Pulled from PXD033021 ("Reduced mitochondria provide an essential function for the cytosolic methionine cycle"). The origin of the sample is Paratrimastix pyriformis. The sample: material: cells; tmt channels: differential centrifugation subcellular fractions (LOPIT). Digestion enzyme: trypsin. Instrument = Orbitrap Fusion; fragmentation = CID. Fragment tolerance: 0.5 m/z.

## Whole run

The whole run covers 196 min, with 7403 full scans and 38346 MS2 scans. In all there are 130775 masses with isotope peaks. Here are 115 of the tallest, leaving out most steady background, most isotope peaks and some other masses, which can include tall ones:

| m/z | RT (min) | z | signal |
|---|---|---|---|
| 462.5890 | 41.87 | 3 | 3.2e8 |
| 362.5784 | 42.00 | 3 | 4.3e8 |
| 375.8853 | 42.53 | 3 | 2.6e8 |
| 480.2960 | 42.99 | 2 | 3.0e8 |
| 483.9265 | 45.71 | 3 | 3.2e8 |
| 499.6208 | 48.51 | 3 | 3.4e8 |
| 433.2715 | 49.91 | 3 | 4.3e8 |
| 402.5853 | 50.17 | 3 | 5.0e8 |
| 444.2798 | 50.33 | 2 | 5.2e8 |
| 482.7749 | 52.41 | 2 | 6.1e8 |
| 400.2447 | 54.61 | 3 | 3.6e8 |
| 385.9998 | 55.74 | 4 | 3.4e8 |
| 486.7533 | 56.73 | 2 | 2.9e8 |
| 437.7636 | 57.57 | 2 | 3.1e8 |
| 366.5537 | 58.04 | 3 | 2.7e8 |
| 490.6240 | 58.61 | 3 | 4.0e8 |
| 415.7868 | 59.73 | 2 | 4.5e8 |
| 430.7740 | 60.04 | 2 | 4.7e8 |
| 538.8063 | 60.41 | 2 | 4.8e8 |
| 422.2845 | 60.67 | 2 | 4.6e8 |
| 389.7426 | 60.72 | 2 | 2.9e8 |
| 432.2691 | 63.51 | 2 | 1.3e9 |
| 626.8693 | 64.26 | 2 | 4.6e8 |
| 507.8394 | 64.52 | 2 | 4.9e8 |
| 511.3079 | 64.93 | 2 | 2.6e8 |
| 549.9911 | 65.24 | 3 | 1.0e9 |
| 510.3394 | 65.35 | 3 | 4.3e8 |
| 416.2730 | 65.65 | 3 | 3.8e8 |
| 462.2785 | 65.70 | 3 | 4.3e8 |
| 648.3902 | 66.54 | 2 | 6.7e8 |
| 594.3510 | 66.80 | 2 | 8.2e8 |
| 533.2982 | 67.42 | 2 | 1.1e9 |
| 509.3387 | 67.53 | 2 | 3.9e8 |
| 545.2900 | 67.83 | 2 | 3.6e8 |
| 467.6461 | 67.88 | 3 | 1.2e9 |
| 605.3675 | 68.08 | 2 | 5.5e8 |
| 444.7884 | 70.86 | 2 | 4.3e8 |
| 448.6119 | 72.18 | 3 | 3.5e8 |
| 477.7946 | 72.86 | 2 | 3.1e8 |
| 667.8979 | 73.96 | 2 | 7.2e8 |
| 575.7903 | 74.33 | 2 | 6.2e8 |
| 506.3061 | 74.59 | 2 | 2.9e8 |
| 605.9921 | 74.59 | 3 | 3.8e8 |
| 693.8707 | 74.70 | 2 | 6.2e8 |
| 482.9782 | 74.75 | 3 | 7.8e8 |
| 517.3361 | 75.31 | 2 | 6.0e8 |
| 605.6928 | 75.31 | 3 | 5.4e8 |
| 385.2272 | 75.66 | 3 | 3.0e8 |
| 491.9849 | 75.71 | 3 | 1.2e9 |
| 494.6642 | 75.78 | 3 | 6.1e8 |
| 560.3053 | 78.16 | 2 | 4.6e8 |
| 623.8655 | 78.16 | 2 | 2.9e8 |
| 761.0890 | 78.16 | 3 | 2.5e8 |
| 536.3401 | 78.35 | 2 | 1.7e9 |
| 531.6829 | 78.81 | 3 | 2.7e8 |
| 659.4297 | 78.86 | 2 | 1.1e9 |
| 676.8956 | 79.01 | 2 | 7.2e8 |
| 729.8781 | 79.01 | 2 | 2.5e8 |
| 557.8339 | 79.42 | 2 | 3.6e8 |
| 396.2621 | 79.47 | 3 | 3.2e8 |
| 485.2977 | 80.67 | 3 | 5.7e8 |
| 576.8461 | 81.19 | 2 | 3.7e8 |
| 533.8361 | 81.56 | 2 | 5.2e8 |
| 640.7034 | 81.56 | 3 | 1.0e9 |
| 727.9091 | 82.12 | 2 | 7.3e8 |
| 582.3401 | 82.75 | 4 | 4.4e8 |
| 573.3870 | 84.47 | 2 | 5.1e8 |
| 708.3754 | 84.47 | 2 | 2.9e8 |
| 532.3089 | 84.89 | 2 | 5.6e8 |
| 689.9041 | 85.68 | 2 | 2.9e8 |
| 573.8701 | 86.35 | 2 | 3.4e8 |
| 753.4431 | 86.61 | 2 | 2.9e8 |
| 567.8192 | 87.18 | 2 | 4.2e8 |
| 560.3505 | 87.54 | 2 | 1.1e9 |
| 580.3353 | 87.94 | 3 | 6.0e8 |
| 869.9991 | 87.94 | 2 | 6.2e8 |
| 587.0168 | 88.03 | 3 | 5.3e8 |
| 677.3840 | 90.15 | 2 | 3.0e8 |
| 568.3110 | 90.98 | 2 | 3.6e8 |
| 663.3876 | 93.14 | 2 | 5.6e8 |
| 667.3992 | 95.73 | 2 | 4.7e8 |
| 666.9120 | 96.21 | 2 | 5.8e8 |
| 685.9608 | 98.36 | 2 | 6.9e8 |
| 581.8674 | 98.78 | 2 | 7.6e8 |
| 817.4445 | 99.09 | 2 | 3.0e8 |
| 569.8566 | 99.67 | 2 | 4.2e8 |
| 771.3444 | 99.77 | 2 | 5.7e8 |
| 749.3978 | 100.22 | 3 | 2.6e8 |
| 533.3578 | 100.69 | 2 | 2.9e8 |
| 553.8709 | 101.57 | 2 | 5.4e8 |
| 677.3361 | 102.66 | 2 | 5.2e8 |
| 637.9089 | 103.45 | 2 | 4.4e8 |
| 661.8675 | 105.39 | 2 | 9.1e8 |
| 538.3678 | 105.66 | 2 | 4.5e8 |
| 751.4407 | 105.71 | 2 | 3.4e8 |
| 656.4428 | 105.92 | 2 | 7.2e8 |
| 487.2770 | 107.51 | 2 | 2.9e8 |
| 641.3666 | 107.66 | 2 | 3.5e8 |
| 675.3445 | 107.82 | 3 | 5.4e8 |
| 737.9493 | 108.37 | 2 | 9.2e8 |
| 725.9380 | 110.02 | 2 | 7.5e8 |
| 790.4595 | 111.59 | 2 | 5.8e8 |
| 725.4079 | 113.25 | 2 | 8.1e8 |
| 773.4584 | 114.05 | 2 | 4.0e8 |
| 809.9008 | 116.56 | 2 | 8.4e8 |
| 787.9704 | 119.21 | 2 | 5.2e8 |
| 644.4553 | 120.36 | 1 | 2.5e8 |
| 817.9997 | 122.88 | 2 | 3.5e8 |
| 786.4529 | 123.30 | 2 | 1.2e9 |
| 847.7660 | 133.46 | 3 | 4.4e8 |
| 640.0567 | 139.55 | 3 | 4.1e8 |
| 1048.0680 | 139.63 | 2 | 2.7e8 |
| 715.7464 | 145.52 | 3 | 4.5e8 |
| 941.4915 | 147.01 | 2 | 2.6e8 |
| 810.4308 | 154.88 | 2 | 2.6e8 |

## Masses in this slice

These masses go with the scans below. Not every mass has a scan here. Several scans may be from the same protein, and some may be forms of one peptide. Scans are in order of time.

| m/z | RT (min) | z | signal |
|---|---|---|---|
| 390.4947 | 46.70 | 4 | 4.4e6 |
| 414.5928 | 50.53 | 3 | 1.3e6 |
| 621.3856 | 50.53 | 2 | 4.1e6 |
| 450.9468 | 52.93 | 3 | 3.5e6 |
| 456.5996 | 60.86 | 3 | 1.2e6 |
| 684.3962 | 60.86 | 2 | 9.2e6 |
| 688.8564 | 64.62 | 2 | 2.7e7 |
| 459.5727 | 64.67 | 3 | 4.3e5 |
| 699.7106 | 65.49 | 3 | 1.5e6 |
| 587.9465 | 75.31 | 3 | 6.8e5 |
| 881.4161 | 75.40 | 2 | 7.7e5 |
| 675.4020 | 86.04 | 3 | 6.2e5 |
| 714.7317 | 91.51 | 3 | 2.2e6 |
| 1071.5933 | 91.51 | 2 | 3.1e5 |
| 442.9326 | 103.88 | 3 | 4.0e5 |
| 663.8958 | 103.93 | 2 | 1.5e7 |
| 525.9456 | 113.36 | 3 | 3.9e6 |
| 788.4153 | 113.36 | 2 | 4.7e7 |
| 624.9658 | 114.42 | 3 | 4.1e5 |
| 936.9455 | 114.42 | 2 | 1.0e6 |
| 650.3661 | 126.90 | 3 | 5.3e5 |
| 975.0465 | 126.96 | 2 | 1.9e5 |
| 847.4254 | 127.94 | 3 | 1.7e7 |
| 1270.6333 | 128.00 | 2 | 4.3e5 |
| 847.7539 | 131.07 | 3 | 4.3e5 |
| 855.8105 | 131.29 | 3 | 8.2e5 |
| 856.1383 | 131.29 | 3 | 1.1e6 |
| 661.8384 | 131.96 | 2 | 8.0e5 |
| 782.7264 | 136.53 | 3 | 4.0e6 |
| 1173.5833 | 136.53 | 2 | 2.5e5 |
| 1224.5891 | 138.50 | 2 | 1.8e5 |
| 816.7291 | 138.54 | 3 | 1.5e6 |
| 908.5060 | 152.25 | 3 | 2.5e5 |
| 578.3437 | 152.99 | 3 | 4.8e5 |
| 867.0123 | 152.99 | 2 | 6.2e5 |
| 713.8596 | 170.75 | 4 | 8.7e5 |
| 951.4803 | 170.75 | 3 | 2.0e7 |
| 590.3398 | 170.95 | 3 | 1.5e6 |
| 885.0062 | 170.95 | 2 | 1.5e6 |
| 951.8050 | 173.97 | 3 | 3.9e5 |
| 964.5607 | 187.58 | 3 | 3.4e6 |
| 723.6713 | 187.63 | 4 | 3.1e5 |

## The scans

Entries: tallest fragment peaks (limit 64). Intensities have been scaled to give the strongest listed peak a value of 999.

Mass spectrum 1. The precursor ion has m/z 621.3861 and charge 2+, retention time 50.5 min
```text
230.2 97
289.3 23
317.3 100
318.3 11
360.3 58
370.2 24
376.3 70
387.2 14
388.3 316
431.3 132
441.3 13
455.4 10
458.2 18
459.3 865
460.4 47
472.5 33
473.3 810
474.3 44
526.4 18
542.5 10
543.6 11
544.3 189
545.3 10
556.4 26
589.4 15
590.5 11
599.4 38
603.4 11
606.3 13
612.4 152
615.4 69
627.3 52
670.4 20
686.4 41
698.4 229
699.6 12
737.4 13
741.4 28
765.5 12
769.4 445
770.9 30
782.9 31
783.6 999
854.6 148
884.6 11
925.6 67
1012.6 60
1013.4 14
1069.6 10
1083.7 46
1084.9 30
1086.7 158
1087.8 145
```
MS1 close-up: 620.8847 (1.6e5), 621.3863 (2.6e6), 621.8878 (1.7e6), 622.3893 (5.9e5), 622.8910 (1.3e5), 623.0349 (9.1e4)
Peak labels: y1 at 376.3, y2 at 473.3, y3 at 544.3, y4 at 615.4, y5 at 686.4, y6 at 783.6, y7 at 854.6, y8 at 925.6, b1 at 317.3, b2 at 388.3, b3 at 459.3, b4 at 556.4, b5 at 627.3, b6 at 698.4, b7 at 769.4, b2-H2O at 370.2, a1 at 289.3, a2 at 360.3, a3 at 431.3, a5 at 599.4, a6 at 670.4, a7 at 741.4, p-H2O^2 at 612.4, b3+i at 460.4, y2+i at 474.3, y3+i at 545.3, b6+i at 699.6
Assignment: (tmt)-SAAPAAAPK(tmt)
Certainty: 99%

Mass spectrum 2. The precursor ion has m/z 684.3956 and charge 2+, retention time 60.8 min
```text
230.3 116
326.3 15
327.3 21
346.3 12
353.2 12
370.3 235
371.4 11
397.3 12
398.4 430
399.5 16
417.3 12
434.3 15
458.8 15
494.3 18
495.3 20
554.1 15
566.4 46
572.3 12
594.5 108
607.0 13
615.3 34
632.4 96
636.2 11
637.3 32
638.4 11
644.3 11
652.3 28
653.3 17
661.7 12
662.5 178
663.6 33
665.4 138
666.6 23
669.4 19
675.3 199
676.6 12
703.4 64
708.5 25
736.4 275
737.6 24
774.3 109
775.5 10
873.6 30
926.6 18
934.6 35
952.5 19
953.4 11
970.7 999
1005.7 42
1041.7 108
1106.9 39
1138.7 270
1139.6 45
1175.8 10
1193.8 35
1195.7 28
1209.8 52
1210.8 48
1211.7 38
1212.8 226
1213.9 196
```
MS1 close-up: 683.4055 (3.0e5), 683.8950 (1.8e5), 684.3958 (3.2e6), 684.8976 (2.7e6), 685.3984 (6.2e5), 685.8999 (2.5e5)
Peak labels: y6 at 632.4, y7 at 703.4, y8 at 774.3, y9 at 873.6, y10 at 970.7, y11 at 1041.7, b1 at 327.3, b2 at 398.4, b3 at 495.3, b4 at 594.5, b5 at 665.4, b6 at 736.4, b8 at 934.6, b9 at 1005.7, b10 at 1106.9, b11 at 1193.8, y6-NH3 at 615.3, a2 at 370.3, a4 at 566.4, a5 at 637.3, a6 at 708.5, p-H2O^2 at 675.3, b2+i at 399.5, b5+i at 666.6, b6+i at 737.6, y8+i at 775.5
Assignment: (tmt)-PAPVAAPTATSR
Certainty: 99%

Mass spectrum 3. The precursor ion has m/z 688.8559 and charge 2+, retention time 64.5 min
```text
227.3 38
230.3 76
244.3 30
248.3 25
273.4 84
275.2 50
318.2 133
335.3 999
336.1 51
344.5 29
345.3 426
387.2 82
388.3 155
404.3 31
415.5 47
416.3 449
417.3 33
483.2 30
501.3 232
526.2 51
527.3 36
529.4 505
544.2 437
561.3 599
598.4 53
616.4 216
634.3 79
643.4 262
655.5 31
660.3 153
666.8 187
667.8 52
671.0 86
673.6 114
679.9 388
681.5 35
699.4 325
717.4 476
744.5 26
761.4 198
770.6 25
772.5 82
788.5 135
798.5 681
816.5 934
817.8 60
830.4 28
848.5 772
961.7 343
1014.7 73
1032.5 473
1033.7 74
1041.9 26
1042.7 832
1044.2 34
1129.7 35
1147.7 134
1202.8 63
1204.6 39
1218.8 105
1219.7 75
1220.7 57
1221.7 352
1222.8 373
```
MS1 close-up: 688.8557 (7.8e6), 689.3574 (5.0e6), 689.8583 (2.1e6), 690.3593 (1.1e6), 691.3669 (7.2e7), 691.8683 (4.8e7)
Peak labels: y2 at 335.3, y4 at 561.3, y5 at 660.3, y6 at 761.4, y7 at 848.5, y8 at 961.7, y9 at 1032.5, b1 at 345.3, b2 at 416.3, b3 at 529.4, b4 at 616.4, b5 at 717.4, b6 at 816.5, b8 at 1042.7, b9 at 1202.8, y2-NH3 at 318.2, y5-NH3 at 643.4, y6-NH3 at 744.5, y7-H2O at 830.4, b4-H2O at 598.4, b5-H2O at 699.4, b6-H2O at 798.5, a2 at 388.3, a3 at 501.3, a6 at 788.5, p-H2O^2 at 679.9, b2+i at 417.3, y9+i at 1033.7
Assignment: (tmt)-DAISTVPEC(cam)R
Certainty: 99%

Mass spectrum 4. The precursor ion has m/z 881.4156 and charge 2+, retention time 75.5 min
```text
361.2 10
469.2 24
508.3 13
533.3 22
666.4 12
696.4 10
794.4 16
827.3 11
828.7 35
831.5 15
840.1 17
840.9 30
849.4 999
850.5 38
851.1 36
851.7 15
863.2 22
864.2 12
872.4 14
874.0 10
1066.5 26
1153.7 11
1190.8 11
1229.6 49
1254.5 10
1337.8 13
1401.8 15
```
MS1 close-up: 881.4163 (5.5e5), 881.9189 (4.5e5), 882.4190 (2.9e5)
Peak labels: y5 at 533.3, y6 at 696.4, b2 at 508.3, b4 at 666.4, b5 at 794.4, b8 at 1066.5, b9 at 1229.6
Assignment: (tmt)-MFTGQGSQYPGM(ox)GR
Certainty: 90%

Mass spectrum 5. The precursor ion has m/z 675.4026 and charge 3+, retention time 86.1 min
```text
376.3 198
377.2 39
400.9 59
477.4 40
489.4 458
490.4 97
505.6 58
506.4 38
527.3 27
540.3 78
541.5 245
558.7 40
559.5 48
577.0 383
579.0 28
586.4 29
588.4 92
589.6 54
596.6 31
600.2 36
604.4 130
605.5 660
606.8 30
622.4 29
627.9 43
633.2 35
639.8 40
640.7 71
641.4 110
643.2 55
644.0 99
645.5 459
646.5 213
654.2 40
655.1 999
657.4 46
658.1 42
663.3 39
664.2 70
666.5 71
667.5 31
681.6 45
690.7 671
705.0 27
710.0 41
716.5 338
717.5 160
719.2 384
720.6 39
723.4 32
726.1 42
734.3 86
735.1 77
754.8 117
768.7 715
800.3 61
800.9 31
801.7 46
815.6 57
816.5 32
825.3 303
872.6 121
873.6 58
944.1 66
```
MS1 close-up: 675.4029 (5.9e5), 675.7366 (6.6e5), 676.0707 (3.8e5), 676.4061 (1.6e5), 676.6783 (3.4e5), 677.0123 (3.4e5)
Peak labels: y1 at 376.3, y2 at 489.4, y3 at 588.4, y4 at 645.5, y5 at 716.5, y6 at 815.6, y7 at 872.6, b4 at 586.4, b5 at 723.4, b9^2 at 541.5, b10^2 at 577.0, b11^2 at 605.5, b12^2 at 655.1, b13^2 at 690.7, b14^2 at 719.2, b15^2 at 768.7, b16^2 at 825.3, y1+i at 377.2, y2+i at 490.4, y4+i at 646.5, y5+i at 717.5, y6+i at 816.5, y7+i at 873.6
Assignment: (tmt)-SVIGHTEGAAGVAGVIK(tmt)
Certainty: 99%

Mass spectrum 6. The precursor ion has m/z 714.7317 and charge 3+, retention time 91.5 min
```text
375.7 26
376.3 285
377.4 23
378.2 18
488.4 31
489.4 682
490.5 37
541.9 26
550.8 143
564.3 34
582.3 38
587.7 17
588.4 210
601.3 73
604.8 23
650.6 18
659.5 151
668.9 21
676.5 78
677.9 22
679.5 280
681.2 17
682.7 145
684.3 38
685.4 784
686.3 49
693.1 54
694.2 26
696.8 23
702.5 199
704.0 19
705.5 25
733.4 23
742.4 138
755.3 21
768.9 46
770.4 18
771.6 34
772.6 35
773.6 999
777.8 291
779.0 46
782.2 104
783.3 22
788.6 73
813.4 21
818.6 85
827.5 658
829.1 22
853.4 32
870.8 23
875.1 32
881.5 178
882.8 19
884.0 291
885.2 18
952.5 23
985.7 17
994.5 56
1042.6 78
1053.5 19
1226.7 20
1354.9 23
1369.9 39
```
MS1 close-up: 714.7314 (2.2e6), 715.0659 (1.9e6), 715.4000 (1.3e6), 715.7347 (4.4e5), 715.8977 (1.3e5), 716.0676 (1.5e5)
Peak labels: y1 at 376.3, y2 at 489.4, y3 at 588.4, y4 at 659.5, y5 at 788.6, y8^2 at 550.8, y11 at 1369.9, y11^2 at 685.4, b3 at 488.4, b4 at 601.3, b5 at 702.5, b6 at 773.6, b9 at 1042.6, b11 at 1226.7, b12 at 1354.9, b12^2 at 677.9, b13^2 at 742.4, b14^2 at 777.8, b15^2 at 827.5, b16^2 at 884.0, b15-H2O^2 at 818.6, b16-H2O^2 at 875.1, y1+i at 377.4, y2+i at 490.5
Assignment: (tmt)-SNGLTAPN(deam)GPSQEAVIK(tmt)
Certainty: 95%

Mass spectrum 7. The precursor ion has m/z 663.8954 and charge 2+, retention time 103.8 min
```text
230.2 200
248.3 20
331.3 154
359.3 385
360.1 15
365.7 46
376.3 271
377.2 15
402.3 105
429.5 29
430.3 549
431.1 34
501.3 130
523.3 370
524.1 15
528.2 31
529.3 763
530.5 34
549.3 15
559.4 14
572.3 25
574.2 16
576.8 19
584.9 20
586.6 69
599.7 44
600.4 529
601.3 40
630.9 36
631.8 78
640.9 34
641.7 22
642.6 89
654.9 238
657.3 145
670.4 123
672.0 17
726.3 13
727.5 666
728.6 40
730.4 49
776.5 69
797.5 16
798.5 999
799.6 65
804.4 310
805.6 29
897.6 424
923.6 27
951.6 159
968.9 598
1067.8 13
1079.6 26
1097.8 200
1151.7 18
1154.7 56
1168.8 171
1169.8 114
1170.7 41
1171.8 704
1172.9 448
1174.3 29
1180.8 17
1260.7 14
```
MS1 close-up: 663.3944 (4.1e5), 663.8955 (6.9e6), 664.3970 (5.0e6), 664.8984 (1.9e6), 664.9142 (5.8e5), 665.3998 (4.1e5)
Peak labels: y1 at 376.3, y2 at 523.3, y3 at 670.4, y4 at 727.5, y5 at 798.5, y6 at 897.6, b1 at 359.3, b2 at 430.3, b3 at 529.3, b4 at 600.4, b5 at 657.3, b6 at 804.4, a1 at 331.3, a2 at 402.3, a3 at 501.3, a4 at 572.3, a6 at 776.5, a7 at 923.6, b7 or y7-NH3 at 951.6, p-H2O^2 at 654.9, y1+i at 377.2, y2+i at 524.1, b3+i at 530.5, b4+i at 601.3, y4+i at 728.6, y5+i at 799.6, b6+i at 805.6
Assignment: (tmt)-EAVAGFFK(tmt)
Certainty: 99%

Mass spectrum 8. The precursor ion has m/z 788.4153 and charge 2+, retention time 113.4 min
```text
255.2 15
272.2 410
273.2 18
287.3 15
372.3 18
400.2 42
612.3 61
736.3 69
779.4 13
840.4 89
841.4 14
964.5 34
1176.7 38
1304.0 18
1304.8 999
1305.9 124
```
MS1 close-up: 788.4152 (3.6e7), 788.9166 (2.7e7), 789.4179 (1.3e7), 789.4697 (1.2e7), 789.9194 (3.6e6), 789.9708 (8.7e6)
Peak labels: y2 at 272.2, y6 at 736.3, y8 at 964.5, y10 at 1176.7, b1 at 287.3, b2 at 400.2, b4 at 612.3, b6 at 840.4, b10 at 1304.8, y2-NH3 at 255.2, a2 at 372.3, b6+i at 841.4, b10+i at 1305.9
Assignment: (tmt)-GIPDLDSVYDPR
Certainty: 90%

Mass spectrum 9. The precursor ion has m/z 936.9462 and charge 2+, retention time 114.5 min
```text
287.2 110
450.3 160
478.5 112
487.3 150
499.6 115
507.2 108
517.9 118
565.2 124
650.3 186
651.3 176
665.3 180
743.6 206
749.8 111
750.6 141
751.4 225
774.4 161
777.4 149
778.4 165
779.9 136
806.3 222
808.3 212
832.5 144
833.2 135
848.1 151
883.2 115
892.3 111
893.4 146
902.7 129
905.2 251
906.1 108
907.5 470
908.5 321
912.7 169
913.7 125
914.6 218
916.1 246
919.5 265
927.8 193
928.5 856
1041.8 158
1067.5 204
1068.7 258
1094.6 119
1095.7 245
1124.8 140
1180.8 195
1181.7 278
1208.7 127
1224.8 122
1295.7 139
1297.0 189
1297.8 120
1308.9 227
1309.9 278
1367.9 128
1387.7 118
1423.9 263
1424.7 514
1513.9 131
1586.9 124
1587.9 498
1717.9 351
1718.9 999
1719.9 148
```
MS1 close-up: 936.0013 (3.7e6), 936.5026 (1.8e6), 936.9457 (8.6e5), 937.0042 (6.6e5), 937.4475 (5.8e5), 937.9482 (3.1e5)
Peak labels: y2 at 287.2, y3 at 450.3, y4 at 565.2, y6 at 806.3, y12^2 at 743.6, b3 at 487.3, b4 at 650.3, b5 at 751.4, b6 at 808.3, b7 at 907.5, b8 at 1067.5, b9 at 1180.8, b10 at 1308.9, b11 at 1423.9, b12 at 1586.9, b13 at 1717.9, p-H2O^2 at 927.8, b7+i at 908.5
Assignment: (tmt)-TGVYTGVC(cam)LQDYMH
Certainty: 99%

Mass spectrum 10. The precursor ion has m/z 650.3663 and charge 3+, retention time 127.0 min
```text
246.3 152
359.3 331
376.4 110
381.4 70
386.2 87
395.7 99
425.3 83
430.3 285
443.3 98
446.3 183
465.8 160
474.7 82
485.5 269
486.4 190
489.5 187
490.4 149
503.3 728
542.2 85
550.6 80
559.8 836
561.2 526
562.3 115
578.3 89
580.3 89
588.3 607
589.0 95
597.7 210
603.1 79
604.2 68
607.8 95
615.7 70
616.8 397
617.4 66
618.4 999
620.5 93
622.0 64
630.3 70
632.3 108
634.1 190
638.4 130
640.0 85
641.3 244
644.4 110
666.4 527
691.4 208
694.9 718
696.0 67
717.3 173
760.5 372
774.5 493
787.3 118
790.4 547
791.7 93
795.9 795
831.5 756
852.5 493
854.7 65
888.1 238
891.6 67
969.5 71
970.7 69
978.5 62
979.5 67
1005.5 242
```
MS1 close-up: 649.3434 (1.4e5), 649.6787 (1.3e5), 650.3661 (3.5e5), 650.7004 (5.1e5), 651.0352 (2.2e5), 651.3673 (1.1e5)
Peak labels: y2 at 246.3, y3 at 359.3, y4 at 430.3, y5 at 561.2, y6 at 618.4, y7 at 717.3, y8 at 774.5, y9 at 831.5, y13^2 at 580.3, y14^2 at 630.3, b4 at 578.3, b5 at 691.4, b6 at 790.4, b7 at 891.6, b9 at 1005.5, b9^2 at 503.3, b10^2 at 559.8, b11^2 at 588.3, b12^2 at 616.8, b13^2 at 666.4, b14^2 at 694.9, b15^2 at 760.5, b16^2 at 795.9, b17^2 at 852.5, b18^2 at 888.1, b12-H2O^2 at 607.8, p-H2O^3 at 644.4, y5+i at 562.3
Assignment: (tmt)-GGAYLVTGGLGGVGMAIAR
Certainty: 99%

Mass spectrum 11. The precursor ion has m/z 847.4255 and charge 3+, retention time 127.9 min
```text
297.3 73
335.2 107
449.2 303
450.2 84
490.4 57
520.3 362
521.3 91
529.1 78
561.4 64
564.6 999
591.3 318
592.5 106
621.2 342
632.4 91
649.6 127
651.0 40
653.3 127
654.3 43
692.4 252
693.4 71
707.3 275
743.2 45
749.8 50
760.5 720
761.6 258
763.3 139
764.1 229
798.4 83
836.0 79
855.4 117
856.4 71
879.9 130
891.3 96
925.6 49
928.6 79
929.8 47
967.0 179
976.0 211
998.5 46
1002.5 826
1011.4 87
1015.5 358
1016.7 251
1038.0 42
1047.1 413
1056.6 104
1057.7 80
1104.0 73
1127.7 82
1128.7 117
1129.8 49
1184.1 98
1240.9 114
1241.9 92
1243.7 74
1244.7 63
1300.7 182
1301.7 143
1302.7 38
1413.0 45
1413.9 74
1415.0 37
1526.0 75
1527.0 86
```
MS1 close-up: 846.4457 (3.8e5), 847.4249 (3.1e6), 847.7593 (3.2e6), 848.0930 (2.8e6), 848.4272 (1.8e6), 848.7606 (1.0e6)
Peak labels: y2 at 335.2, y3 at 449.2, y4 at 520.3, y5 at 591.3, y6 at 692.4, y7 at 855.4, y8 at 1015.5, y9 at 1128.7, y10 at 1243.7, y11 at 1300.7, y11^2 at 651.0, y12^2 at 707.3, y16^2 at 891.3, b2 at 490.4, b3 at 561.4, b4 at 632.4, b5 at 760.5, b7 at 928.6, b8 at 1056.6, b9 at 1127.7, b10 at 1240.9, b10^2 at 621.2, b11^2 at 649.6, b12 at 1413.0, b13 at 1526.0, b16^2 at 976.0, b17^2 at 1011.4, y8-NH3 at 998.5, b9^2 or y9^2 at 564.6, y3+i at 450.2, y4+i at 521.3, y5+i at 592.5, y6+i at 693.4, b5+i at 761.6, y7+i at 856.4, b7+i at 929.8, y8+i at 1016.7, b8+i at 1057.7, y9+i at 1129.8, b10+i at 1241.9, y10+i at 1244.7, y11+i at 1301.7, b13+i at 1527.0
Assignment: (tmt)-FIAAQPAQALGDIC(cam)YTAANC(cam)R
Certainty: 99%

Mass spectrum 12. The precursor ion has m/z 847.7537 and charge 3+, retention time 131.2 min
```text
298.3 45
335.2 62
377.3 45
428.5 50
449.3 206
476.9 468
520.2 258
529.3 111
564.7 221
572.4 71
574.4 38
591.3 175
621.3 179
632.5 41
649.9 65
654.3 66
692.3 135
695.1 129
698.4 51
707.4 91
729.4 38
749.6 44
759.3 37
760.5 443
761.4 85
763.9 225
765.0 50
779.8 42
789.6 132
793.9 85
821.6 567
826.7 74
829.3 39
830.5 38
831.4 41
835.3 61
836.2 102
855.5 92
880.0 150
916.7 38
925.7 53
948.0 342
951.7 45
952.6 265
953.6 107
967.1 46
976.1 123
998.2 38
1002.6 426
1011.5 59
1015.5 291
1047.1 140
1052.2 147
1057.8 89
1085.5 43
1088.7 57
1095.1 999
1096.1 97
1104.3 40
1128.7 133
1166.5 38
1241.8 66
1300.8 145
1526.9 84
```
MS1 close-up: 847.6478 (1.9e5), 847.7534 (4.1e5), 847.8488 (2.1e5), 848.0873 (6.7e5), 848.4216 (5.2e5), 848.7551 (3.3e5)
Against scan 11, this peptide measures about 0.98 Da heavier. The peaks in common include that scan's y2, y3, y4, y5, y6, y7, y8 and y11.
Peak labels: y2 at 335.2, y3 at 449.3, y4 at 520.2, y5 at 591.3, y6 at 692.3, y7 at 855.5, y7^2 at 428.5, y8 at 1015.5, y11 at 1300.8, b1 at 377.3, b4 at 632.5, b5 at 760.5, b8 at 1057.8, b10 at 1241.8, b10^2 at 621.3, b11^2 at 649.9, b13 at 1526.9, b13^2 at 763.9, b15^2 at 925.7, b16^2 at 976.1, b17^2 at 1011.5, b18^2 at 1047.1, b19^2 at 1104.3, y5-NH3 at 574.4, b15-H2O^2 at 916.7, b16-H2O^2 at 967.1, b17-H2O^2 at 1002.6, b19-H2O^2 at 1095.1, y9^2 or b9^2 at 564.7, y12^2 or b12^2 at 707.4, b9 or y9 at 1128.7, b5+i at 761.4
Assignment: (tmt)-FIAAQPAQ(deam)ALGDIC(cam)YTAANC(cam)R
Certainty: 75%
Not ruled out: (tmt)-FIAAQ(deam)PAQALGDIC(cam)YTAANC(cam)R, 20%
The fragments leave the site open.

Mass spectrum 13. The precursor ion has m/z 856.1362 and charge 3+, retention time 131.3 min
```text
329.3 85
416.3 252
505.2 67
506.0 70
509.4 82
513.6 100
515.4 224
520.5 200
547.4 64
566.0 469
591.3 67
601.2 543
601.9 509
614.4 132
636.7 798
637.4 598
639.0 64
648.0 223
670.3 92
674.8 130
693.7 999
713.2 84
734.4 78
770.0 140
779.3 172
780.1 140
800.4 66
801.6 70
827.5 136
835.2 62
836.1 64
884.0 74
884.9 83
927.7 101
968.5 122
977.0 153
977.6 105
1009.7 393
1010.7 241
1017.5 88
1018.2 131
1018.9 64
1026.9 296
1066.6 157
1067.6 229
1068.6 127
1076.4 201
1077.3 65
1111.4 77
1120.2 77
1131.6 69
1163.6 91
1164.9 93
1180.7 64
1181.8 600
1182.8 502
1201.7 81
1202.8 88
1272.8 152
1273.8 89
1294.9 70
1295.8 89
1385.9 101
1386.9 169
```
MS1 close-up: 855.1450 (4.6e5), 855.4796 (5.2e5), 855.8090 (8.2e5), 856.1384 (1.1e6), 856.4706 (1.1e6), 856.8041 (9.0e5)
Peak labels: y3 at 329.3, y4 at 416.3, y5 at 515.4, y6 at 614.4, y10 at 1009.7, y11 at 1066.6, y12 at 1181.8, y12^2 at 591.3, y13 at 1294.9, y13^2 at 648.0, b3 at 513.6, b8 at 1017.5, b9^2 at 566.0, b10 at 1201.7, b11 at 1272.8, b12 at 1385.9, b12^2 at 693.7, b17^2 at 927.7, b18^2 at 977.0, b19^2 at 1026.9, b20^2 at 1076.4, y13-H2O^2 at 639.0, y10+i at 1010.7, y12+i at 1182.8, b11+i at 1273.8
Assignment: (tmt)-LVAGTDAC(cam)LAAIN(deam)GPAQVVVSGPR
Certainty: 75%
Not ruled out: (tmt)-LVAGTDAC(cam)LAAINGPAQ(deam)VVVSGPR, 10%; none of these, 15%
The fragments leave the site open.

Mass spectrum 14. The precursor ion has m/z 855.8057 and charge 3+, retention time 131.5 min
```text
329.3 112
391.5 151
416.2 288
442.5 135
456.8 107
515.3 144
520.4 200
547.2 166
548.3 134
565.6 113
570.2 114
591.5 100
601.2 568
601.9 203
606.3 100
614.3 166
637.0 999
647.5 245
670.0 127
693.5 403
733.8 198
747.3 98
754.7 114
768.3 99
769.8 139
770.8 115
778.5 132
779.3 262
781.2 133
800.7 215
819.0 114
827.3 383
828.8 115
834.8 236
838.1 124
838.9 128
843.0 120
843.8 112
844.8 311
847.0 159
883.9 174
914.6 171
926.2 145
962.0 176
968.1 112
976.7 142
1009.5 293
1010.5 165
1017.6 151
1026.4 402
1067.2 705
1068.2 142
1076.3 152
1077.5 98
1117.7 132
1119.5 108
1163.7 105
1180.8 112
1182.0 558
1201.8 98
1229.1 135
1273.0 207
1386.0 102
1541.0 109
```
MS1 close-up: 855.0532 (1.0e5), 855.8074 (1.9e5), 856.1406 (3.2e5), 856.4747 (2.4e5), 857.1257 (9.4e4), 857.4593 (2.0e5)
Peak labels: y3 at 329.3, y4 at 416.2, y5 at 515.3, y6 at 614.3, y9^2 at 456.8, y10 at 1009.5, y12 at 1180.8, y13^2 at 647.5, b4 at 570.2, b10 at 1201.8, b10^2 at 601.2, b11^2 at 637.0, b12^2 at 693.5, b14^2 at 779.3, b15^2 at 827.3, b18^2 at 976.7, b19^2 at 1026.4, b21^2 at 1119.5, y10+i at 1010.5
Assignment: (tmt)-LVAGTDAC(cam)LAAINGPAQVVVSGPR
Certainty: 90%

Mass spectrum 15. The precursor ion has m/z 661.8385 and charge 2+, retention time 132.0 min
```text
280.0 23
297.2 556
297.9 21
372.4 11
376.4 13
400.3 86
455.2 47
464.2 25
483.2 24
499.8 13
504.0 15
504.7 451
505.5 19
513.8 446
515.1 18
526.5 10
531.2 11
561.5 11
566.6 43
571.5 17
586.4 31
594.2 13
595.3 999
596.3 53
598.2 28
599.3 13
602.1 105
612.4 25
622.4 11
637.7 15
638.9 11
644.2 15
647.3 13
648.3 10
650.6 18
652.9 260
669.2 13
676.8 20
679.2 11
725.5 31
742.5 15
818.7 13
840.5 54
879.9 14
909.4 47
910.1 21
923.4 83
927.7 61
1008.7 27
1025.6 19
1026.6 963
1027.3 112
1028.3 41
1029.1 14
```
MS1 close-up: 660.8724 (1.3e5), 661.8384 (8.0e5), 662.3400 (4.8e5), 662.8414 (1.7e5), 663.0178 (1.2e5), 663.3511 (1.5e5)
Compared with scan 8, this peptide measures about 253.15 Da lighter. Shared peaks include scan 8's b2, b4 and b6. Shifted by that mass: that scan's y6 to 483.2 (y4 here), y10 to 923.4 (y8 here).
Peak labels: y2 at 297.2, y4 at 483.2, y5 at 598.2, y8 at 923.4, b2 at 400.3, b4 at 612.4, b5 at 725.5, b6 at 840.5, b7 at 927.7, b8 at 1026.6, b7-H2O at 909.4, b8-H2O at 1008.7, p-H2O^2 at 652.9, y5+i at 599.3
Assignment: (tmt)-GIPDLDSVYD
Certainty: 99%

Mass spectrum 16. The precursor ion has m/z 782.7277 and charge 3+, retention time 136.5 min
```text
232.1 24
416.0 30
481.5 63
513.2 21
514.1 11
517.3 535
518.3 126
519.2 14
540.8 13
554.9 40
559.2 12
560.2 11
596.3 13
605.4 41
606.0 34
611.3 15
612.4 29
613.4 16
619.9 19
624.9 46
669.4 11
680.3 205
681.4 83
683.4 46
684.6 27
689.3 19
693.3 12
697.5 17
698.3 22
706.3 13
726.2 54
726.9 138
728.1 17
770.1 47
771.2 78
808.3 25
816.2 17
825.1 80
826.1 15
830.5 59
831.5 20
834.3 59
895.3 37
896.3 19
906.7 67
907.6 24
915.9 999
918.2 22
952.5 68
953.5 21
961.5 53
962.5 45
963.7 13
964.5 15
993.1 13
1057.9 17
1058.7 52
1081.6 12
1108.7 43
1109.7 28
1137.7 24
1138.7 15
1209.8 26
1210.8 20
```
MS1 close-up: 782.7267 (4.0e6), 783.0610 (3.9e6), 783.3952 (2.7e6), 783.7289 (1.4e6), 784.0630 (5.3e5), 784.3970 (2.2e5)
Peak labels: y2 at 232.1, y5 at 517.3, y6 at 680.3, y7 at 808.3, y8 at 895.3, y9 at 952.5, b3 at 513.2, b4 at 612.4, b5 at 683.4, b6 at 830.5, b7 at 961.5, b8 at 1108.7, b9 at 1209.8, b13^2 at 770.1, b15^2 at 915.9, b10-H2O^2 at 624.9, b14-H2O^2 at 825.1, y5+i at 518.3, y6+i at 681.4, b6+i at 831.5, y8+i at 896.3, y9+i at 953.5, b8+i at 1109.7, b9+i at 1210.8
Assignment: (tmt)-SPVVAFMFTGQGSQYPGMGR
Certainty: 99%

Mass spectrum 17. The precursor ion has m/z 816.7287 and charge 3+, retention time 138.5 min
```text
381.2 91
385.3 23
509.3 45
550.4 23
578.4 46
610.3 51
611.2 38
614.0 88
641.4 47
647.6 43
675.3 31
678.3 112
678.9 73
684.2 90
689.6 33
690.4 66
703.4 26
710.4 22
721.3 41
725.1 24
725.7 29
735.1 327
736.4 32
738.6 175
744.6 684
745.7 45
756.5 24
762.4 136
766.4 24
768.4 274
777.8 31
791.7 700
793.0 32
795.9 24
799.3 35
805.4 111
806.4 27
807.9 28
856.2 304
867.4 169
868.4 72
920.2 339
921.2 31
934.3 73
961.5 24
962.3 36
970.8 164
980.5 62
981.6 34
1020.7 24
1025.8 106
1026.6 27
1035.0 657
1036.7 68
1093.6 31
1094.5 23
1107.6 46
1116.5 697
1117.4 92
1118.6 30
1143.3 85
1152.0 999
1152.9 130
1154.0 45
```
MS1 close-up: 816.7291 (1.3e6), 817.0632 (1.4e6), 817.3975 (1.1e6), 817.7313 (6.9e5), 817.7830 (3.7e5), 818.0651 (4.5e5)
Peak labels: y3 at 381.2, y4 at 509.3, y5 at 610.3, y6 at 738.6, y7 at 867.4, y8 at 980.5, y9 at 1093.6, b9^2 at 614.0, b10^2 at 678.3, b11^2 at 735.1, b12^2 at 791.7, b13^2 at 856.2, b14^2 at 920.2, b15^2 at 970.8, b16^2 at 1035.0, b17^2 at 1116.5, b18^2 at 1152.0, y7+i at 868.4, y8+i at 981.6, y9+i at 1094.5
Assignment: (tmt)-DVMWGEHAAELLEQTQYAQ
Certainty: 99%

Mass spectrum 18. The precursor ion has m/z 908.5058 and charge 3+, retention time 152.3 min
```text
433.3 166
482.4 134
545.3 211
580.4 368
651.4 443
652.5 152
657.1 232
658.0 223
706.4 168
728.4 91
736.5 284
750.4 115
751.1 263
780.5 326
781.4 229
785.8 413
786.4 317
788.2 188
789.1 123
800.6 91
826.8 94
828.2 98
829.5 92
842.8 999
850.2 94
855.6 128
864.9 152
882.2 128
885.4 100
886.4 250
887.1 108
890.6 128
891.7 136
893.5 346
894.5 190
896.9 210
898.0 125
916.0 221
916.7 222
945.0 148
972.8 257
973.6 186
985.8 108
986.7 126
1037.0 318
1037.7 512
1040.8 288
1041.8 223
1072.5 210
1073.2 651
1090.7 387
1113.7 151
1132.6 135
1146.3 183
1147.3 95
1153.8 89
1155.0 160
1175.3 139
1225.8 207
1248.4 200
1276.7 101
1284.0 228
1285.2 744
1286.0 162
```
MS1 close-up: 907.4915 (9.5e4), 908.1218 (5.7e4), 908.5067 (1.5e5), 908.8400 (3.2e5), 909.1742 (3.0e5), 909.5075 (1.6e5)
Peak labels: y2 at 433.3, y3 at 580.4, y4 at 651.4, y5 at 780.5, y6 at 893.5, y8 at 1153.8, y16^2 at 1155.0, b3 at 545.3, b9^2 at 750.4, b10^2 at 785.8, b11^2 at 842.8, b12^2 at 916.0, b13^2 at 972.8, b14^2 at 1037.0, b16^2 at 1146.3, y4+i at 652.5, y6+i at 894.5
Assignment: (tmt)-GEEPANK(tmt)EWALFLEAFGK(tmt)
Certainty: 99%

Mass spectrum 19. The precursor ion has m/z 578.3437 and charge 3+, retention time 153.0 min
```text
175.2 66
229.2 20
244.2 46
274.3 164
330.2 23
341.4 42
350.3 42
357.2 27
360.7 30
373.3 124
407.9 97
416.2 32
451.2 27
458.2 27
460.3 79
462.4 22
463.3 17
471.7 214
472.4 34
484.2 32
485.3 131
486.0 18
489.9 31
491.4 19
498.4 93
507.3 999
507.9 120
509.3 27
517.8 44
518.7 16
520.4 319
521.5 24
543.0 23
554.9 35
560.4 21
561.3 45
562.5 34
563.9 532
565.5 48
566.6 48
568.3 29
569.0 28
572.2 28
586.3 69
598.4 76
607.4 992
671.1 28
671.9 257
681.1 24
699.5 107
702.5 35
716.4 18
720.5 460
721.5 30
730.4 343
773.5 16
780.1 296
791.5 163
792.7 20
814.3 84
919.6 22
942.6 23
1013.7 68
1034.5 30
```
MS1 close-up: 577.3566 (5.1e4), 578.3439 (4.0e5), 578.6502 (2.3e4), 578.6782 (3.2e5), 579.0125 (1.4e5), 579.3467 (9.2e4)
Peak labels: y1 at 175.2, y2 at 274.3, y3 at 373.3, y4 at 520.4, y6 at 720.5, y6^2 at 360.7, y7 at 791.5, y8 at 919.6, y8^2 at 460.3, y9 at 1034.5, y9^2 at 517.8, b3 at 485.3, b4 at 586.3, b5 at 699.5, b6^2 at 407.9, b7 at 942.6, b7^2 at 471.7, b8 at 1013.7, b8^2 at 507.3, b9^2 at 563.9, b11^2 at 681.1, b12^2 at 730.4, b13^2 at 780.1, y6-H2O at 702.5, b8-H2O^2 at 498.4, b10-H2O^2 at 598.4, b11-H2O^2 at 671.9, y5 or b10^2 at 607.4, y4+i at 521.5, y7+i at 792.7
Assignment: (tmt)-GVVTLDQALSFVVR
Certainty: 99%

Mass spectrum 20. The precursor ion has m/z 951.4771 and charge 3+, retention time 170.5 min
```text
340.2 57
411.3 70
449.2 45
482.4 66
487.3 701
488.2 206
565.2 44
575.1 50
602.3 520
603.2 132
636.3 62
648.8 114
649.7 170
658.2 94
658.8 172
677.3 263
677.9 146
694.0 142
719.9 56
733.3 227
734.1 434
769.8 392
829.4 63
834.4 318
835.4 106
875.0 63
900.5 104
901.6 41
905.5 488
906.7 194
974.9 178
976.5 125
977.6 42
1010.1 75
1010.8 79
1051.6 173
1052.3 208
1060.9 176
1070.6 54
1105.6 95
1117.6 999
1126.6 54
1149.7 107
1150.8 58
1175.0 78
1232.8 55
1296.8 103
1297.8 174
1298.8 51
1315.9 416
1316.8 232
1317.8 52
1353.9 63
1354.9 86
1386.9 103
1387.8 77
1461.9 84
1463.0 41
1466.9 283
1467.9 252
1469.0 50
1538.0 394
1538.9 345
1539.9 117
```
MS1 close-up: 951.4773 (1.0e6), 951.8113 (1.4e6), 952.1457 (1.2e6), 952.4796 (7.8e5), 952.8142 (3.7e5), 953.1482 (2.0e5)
Peak labels: y4 at 487.3, y5 at 602.3, y6 at 733.3, y7 at 834.4, y9 at 976.5, y10 at 1105.6, y12 at 1315.9, y12^2 at 658.2, y13 at 1386.9, y13^2 at 694.0, b8 at 1149.7, b9 at 1296.8, b10 at 1353.9, b11 at 1466.9, b11^2 at 734.1, b12 at 1538.0, b12^2 at 769.8, b18^2 at 1060.9, b18-H2O^2 at 1051.6, y8 or b6 at 905.5, b16^2 or y18^2 at 974.9, y4+i at 488.2, y5+i at 603.2, y7+i at 835.4, y9+i at 977.6, b8+i at 1150.8, y12+i at 1316.8, y13+i at 1387.8, b11+i at 1467.9, b12+i at 1538.9
Assignment: (tmt)-VDQFDAPFFGIAPIEAATMDPSQR
Certainty: 99%

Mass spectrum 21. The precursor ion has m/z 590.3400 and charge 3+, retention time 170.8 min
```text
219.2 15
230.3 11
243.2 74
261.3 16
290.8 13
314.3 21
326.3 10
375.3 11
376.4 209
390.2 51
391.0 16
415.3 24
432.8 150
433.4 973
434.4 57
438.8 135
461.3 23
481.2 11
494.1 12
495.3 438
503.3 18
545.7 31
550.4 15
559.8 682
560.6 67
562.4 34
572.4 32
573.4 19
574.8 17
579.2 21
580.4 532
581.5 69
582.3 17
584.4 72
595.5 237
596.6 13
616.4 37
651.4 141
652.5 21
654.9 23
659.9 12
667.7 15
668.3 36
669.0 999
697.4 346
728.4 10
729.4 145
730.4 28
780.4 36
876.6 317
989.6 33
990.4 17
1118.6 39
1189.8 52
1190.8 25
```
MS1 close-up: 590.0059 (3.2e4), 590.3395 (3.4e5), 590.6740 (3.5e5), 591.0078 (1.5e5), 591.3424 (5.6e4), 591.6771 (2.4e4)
Compared with scan 18, the neutral mass is about 954.50 Da lighter. Shared peaks include scan 18's y2, y3, y4 and y5. Moved by the same mass, divided by the ion's charge: that scan's b13^2 to 495.3 (b6^2 here), b14^2 to 559.8 (b7^2 here), b16^2 to 669.0 (b9^2 here).
Peak labels: y1 at 376.4, y2 at 433.4, y3 at 580.4, y4 at 651.4, y5 at 780.4, b3 at 616.4, b4 at 729.4, b5 at 876.6, b6 at 989.6, b6^2 at 495.3, b7 at 1118.6, b7^2 at 559.8, b8 at 1189.8, b8^2 at 595.5, b9^2 at 669.0, b10^2 at 697.4, y2-H2O at 415.3, y3-H2O at 562.4, p-H2O^3 at 584.4, y2+i at 434.4, y3+i at 581.5, y4+i at 652.5, b4+i at 730.4, b8+i at 1190.8
Assignment: (tmt)-EWALFLEAFGK(tmt)
Certainty: 99%

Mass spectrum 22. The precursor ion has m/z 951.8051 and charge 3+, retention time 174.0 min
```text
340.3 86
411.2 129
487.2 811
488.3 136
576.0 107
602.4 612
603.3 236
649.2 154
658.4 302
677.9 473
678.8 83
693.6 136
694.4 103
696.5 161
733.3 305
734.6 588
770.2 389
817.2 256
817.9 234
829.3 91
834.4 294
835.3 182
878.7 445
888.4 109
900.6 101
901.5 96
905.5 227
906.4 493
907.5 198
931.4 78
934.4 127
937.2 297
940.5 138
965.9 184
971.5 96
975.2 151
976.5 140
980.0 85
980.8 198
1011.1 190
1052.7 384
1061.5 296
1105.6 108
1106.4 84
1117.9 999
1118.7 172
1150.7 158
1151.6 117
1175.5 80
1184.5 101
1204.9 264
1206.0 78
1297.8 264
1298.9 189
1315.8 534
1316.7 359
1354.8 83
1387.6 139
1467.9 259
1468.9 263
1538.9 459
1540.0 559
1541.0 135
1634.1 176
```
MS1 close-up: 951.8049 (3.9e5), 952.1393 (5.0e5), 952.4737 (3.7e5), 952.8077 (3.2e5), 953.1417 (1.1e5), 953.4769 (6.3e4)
Relative to scan 20, this peptide measures about 0.98 Da heavier. Recurring here: that scan's y4, y5, y6, y7, y9, y10, y12 and y12^2.
Peak labels: y4 at 487.2, y5 at 602.4, y6 at 733.3, y7 at 834.4, y8 at 905.5, y9 at 976.5, y10 at 1105.6, y12 at 1315.8, y12^2 at 658.4, b6 at 906.4, b8 at 1150.7, b8^2 at 576.0, b9 at 1297.8, b10 at 1354.8, b10^2 at 677.9, b11 at 1467.9, b11^2 at 734.6, b12 at 1538.9, b12^2 at 770.2, b18^2 at 1061.5, b20^2 at 1184.5, b15-NH3^2 at 931.4, b19-H2O^2 at 1117.9, y8-NH3 or b6-H2O at 888.4, y4+i at 488.3, y5+i at 603.3, b6+i at 907.5, y10+i at 1106.4, b8+i at 1151.6, b9+i at 1298.9, y12+i at 1316.7, b11+i at 1468.9
Assignment: (tmt)-VDQ(deam)FDAPFFGIAPIEAATMDPSQR
Certainty: 90%

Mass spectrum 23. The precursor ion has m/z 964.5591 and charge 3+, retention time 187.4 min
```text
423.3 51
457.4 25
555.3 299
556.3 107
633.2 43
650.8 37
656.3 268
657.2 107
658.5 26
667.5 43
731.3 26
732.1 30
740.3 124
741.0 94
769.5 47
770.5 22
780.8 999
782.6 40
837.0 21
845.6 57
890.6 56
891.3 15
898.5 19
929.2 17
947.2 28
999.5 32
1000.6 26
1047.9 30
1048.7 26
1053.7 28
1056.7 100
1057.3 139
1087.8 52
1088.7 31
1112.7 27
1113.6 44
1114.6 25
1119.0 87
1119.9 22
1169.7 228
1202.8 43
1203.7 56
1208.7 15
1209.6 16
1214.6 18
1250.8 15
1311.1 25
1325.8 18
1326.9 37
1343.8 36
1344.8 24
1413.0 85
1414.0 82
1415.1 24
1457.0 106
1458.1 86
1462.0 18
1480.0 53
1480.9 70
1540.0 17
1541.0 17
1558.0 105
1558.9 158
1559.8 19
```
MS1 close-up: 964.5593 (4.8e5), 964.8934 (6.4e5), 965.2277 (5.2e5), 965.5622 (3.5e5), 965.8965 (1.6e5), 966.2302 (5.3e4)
Peak labels: y4 at 555.3, y5 at 656.3, y6 at 769.5, y8 at 999.5, y9 at 1112.7, y13 at 1480.0, y13^2 at 740.3, y15^2 at 845.6, y19^2 at 1056.7, b2 at 457.4, b4 at 667.5, b5 at 780.8, b8 at 1087.8, b9 at 1202.8, b11 at 1413.0, b15^2 at 890.6, b16^2 at 947.2, b19^2 at 1119.0, b22^2 at 1311.1, y21^2 or b20^2 at 1169.7, y4+i at 556.3, y5+i at 657.2, y6+i at 770.5, b8+i at 1088.7, b11+i at 1414.0
Assignment: (tmt)-LNPLLPPLDPIPAQAITELTPWPR
Certainty: 99%

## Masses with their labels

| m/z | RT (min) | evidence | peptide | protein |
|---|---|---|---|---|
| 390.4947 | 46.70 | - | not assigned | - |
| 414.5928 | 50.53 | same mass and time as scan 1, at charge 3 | (tmt)-SAAPAAAPK(tmt) | Narbonolide/10-deoxymethynolide synthase PikA1 (A0ABQ8U9J5) |
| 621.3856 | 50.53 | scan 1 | (tmt)-SAAPAAAPK(tmt) | Narbonolide/10-deoxymethynolide synthase PikA1 (A0ABQ8U9J5) |
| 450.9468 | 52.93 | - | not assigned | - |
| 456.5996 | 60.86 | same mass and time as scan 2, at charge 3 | (tmt)-PAPVAAPTATSR | Narbonolide/10-deoxymethynolide synthase PikA1 (A0ABQ8U9J5) |
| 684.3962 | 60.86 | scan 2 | (tmt)-PAPVAAPTATSR | Narbonolide/10-deoxymethynolide synthase PikA1 (A0ABQ8U9J5) |
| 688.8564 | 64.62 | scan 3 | (tmt)-DAISTVPEC(cam)R | Narbonolide/10-deoxymethynolide synthase PikA1 (A0ABQ8U9J5) |
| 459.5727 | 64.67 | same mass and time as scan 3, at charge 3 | (tmt)-DAISTVPEC(cam)R | Narbonolide/10-deoxymethynolide synthase PikA1 (A0ABQ8U9J5) |
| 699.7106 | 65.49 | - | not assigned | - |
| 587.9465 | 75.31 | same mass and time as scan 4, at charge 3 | (tmt)-MFTGQGSQYPGM(ox)GR | Narbonolide/10-deoxymethynolide synthase PikA1 (A0ABQ8U9J5) |
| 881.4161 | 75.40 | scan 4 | (tmt)-MFTGQGSQYPGM(ox)GR | Narbonolide/10-deoxymethynolide synthase PikA1 (A0ABQ8U9J5) |
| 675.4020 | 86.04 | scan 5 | (tmt)-SVIGHTEGAAGVAGVIK(tmt) | Narbonolide/10-deoxymethynolide synthase PikA1 (A0ABQ8U9J5) |
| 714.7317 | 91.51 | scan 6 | (tmt)-SNGLTAPN(deam)GPSQEAVIK(tmt) | Narbonolide/10-deoxymethynolide synthase PikA1 (A0ABQ8U9J5) |
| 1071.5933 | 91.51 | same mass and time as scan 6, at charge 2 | (tmt)-SNGLTAPN(deam)GPSQEAVIK(tmt) | Narbonolide/10-deoxymethynolide synthase PikA1 (A0ABQ8U9J5) |
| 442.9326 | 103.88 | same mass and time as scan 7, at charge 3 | (tmt)-EAVAGFFK(tmt) | Narbonolide/10-deoxymethynolide synthase PikA1 (A0ABQ8U9J5) |
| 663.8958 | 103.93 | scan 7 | (tmt)-EAVAGFFK(tmt) | Narbonolide/10-deoxymethynolide synthase PikA1 (A0ABQ8U9J5) |
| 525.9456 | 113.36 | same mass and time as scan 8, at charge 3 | (tmt)-GIPDLDSVYDPR | Narbonolide/10-deoxymethynolide synthase PikA1 (A0ABQ8U9J5) |
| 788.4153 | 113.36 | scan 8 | (tmt)-GIPDLDSVYDPR | Narbonolide/10-deoxymethynolide synthase PikA1 (A0ABQ8U9J5) |
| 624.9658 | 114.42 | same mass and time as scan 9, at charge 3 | (tmt)-TGVYTGVC(cam)LQDYMH | Narbonolide/10-deoxymethynolide synthase PikA1 (A0ABQ8U9J5) |
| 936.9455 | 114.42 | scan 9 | (tmt)-TGVYTGVC(cam)LQDYMH | Narbonolide/10-deoxymethynolide synthase PikA1 (A0ABQ8U9J5) |
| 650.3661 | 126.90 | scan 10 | (tmt)-GGAYLVTGGLGGVGMAIAR | Narbonolide/10-deoxymethynolide synthase PikA1 (A0ABQ8U9J5) |
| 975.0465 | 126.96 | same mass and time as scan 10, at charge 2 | (tmt)-GGAYLVTGGLGGVGMAIAR | Narbonolide/10-deoxymethynolide synthase PikA1 (A0ABQ8U9J5) |
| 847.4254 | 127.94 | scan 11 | (tmt)-FIAAQPAQALGDIC(cam)YTAANC(cam)R | Narbonolide/10-deoxymethynolide synthase PikA1 (A0ABQ8U9J5) |
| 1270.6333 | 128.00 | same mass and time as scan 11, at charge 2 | (tmt)-FIAAQPAQALGDIC(cam)YTAANC(cam)R | Narbonolide/10-deoxymethynolide synthase PikA1 (A0ABQ8U9J5) |
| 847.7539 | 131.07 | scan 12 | (tmt)-FIAAQPAQ(deam)ALGDIC(cam)YTAANC(cam)R (site uncertain) | Narbonolide/10-deoxymethynolide synthase PikA1 (A0ABQ8U9J5) |
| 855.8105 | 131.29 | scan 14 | (tmt)-LVAGTDAC(cam)LAAINGPAQVVVSGPR | Narbonolide/10-deoxymethynolide synthase PikA1 (A0ABQ8U9J5) |
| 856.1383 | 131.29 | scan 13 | (tmt)-LVAGTDAC(cam)LAAIN(deam)GPAQVVVSGPR (site uncertain) | Narbonolide/10-deoxymethynolide synthase PikA1 (A0ABQ8U9J5) |
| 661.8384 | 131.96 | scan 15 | (tmt)-GIPDLDSVYD | Narbonolide/10-deoxymethynolide synthase PikA1 (A0ABQ8U9J5) |
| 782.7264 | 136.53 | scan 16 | (tmt)-SPVVAFMFTGQGSQYPGMGR | Narbonolide/10-deoxymethynolide synthase PikA1 (A0ABQ8U9J5) |
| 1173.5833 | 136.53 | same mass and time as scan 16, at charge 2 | (tmt)-SPVVAFMFTGQGSQYPGMGR | Narbonolide/10-deoxymethynolide synthase PikA1 (A0ABQ8U9J5) |
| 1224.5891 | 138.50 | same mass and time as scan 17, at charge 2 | (tmt)-DVMWGEHAAELLEQTQYAQ | Narbonolide/10-deoxymethynolide synthase PikA1 (A0ABQ8U9J5) |
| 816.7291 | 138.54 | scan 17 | (tmt)-DVMWGEHAAELLEQTQYAQ | Narbonolide/10-deoxymethynolide synthase PikA1 (A0ABQ8U9J5) |
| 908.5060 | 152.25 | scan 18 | (tmt)-GEEPANK(tmt)EWALFLEAFGK(tmt) | Narbonolide/10-deoxymethynolide synthase PikA1 (A0ABQ8U9J5) |
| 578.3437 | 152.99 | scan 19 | (tmt)-GVVTLDQALSFVVR | Narbonolide/10-deoxymethynolide synthase PikA1 (A0ABQ8U9J5) |
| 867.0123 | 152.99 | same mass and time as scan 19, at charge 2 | (tmt)-GVVTLDQALSFVVR | Narbonolide/10-deoxymethynolide synthase PikA1 (A0ABQ8U9J5) |
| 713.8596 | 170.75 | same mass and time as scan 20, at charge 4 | (tmt)-VDQFDAPFFGIAPIEAATMDPSQR | Narbonolide/10-deoxymethynolide synthase PikA1 (A0ABQ8U9J5) |
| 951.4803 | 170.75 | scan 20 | (tmt)-VDQFDAPFFGIAPIEAATMDPSQR | Narbonolide/10-deoxymethynolide synthase PikA1 (A0ABQ8U9J5) |
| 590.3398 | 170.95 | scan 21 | (tmt)-EWALFLEAFGK(tmt) | Narbonolide/10-deoxymethynolide synthase PikA1 (A0ABQ8U9J5) |
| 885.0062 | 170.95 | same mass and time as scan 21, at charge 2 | (tmt)-EWALFLEAFGK(tmt) | Narbonolide/10-deoxymethynolide synthase PikA1 (A0ABQ8U9J5) |
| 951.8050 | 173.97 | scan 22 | (tmt)-VDQ(deam)FDAPFFGIAPIEAATMDPSQR | Narbonolide/10-deoxymethynolide synthase PikA1 (A0ABQ8U9J5) |
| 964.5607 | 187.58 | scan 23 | (tmt)-LNPLLPPLDPIPAQAITELTPWPR | Narbonolide/10-deoxymethynolide synthase PikA1 (A0ABQ8U9J5) |
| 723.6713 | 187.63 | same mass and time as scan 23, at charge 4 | (tmt)-LNPLLPPLDPIPAQAITELTPWPR | Narbonolide/10-deoxymethynolide synthase PikA1 (A0ABQ8U9J5) |

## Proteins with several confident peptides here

- Scans 1, 2, 3, 4, 5, 6, 7, 8, 9, 10, 11, 12, 13, 14, 15, 16, 17, 18, 19, 20, 21, 22 and 23: 20 peptides of Narbonolide/10-deoxymethynolide synthase PikA1 (PAPYR_8948, A0ABQ8U9J5). These scans cover residues 2482-2500, 2547-2554, 2796-2804, 2812-2823, 2859-2868, 2870-2881, 2899-2922, 2947-2960, 3104-3120, 3174-3190, 3209-3232, 3298-3318, 3355-3374, 3406-3424, 3463-3476, 3511-3534 and 3683-3700 of its 17079 residues.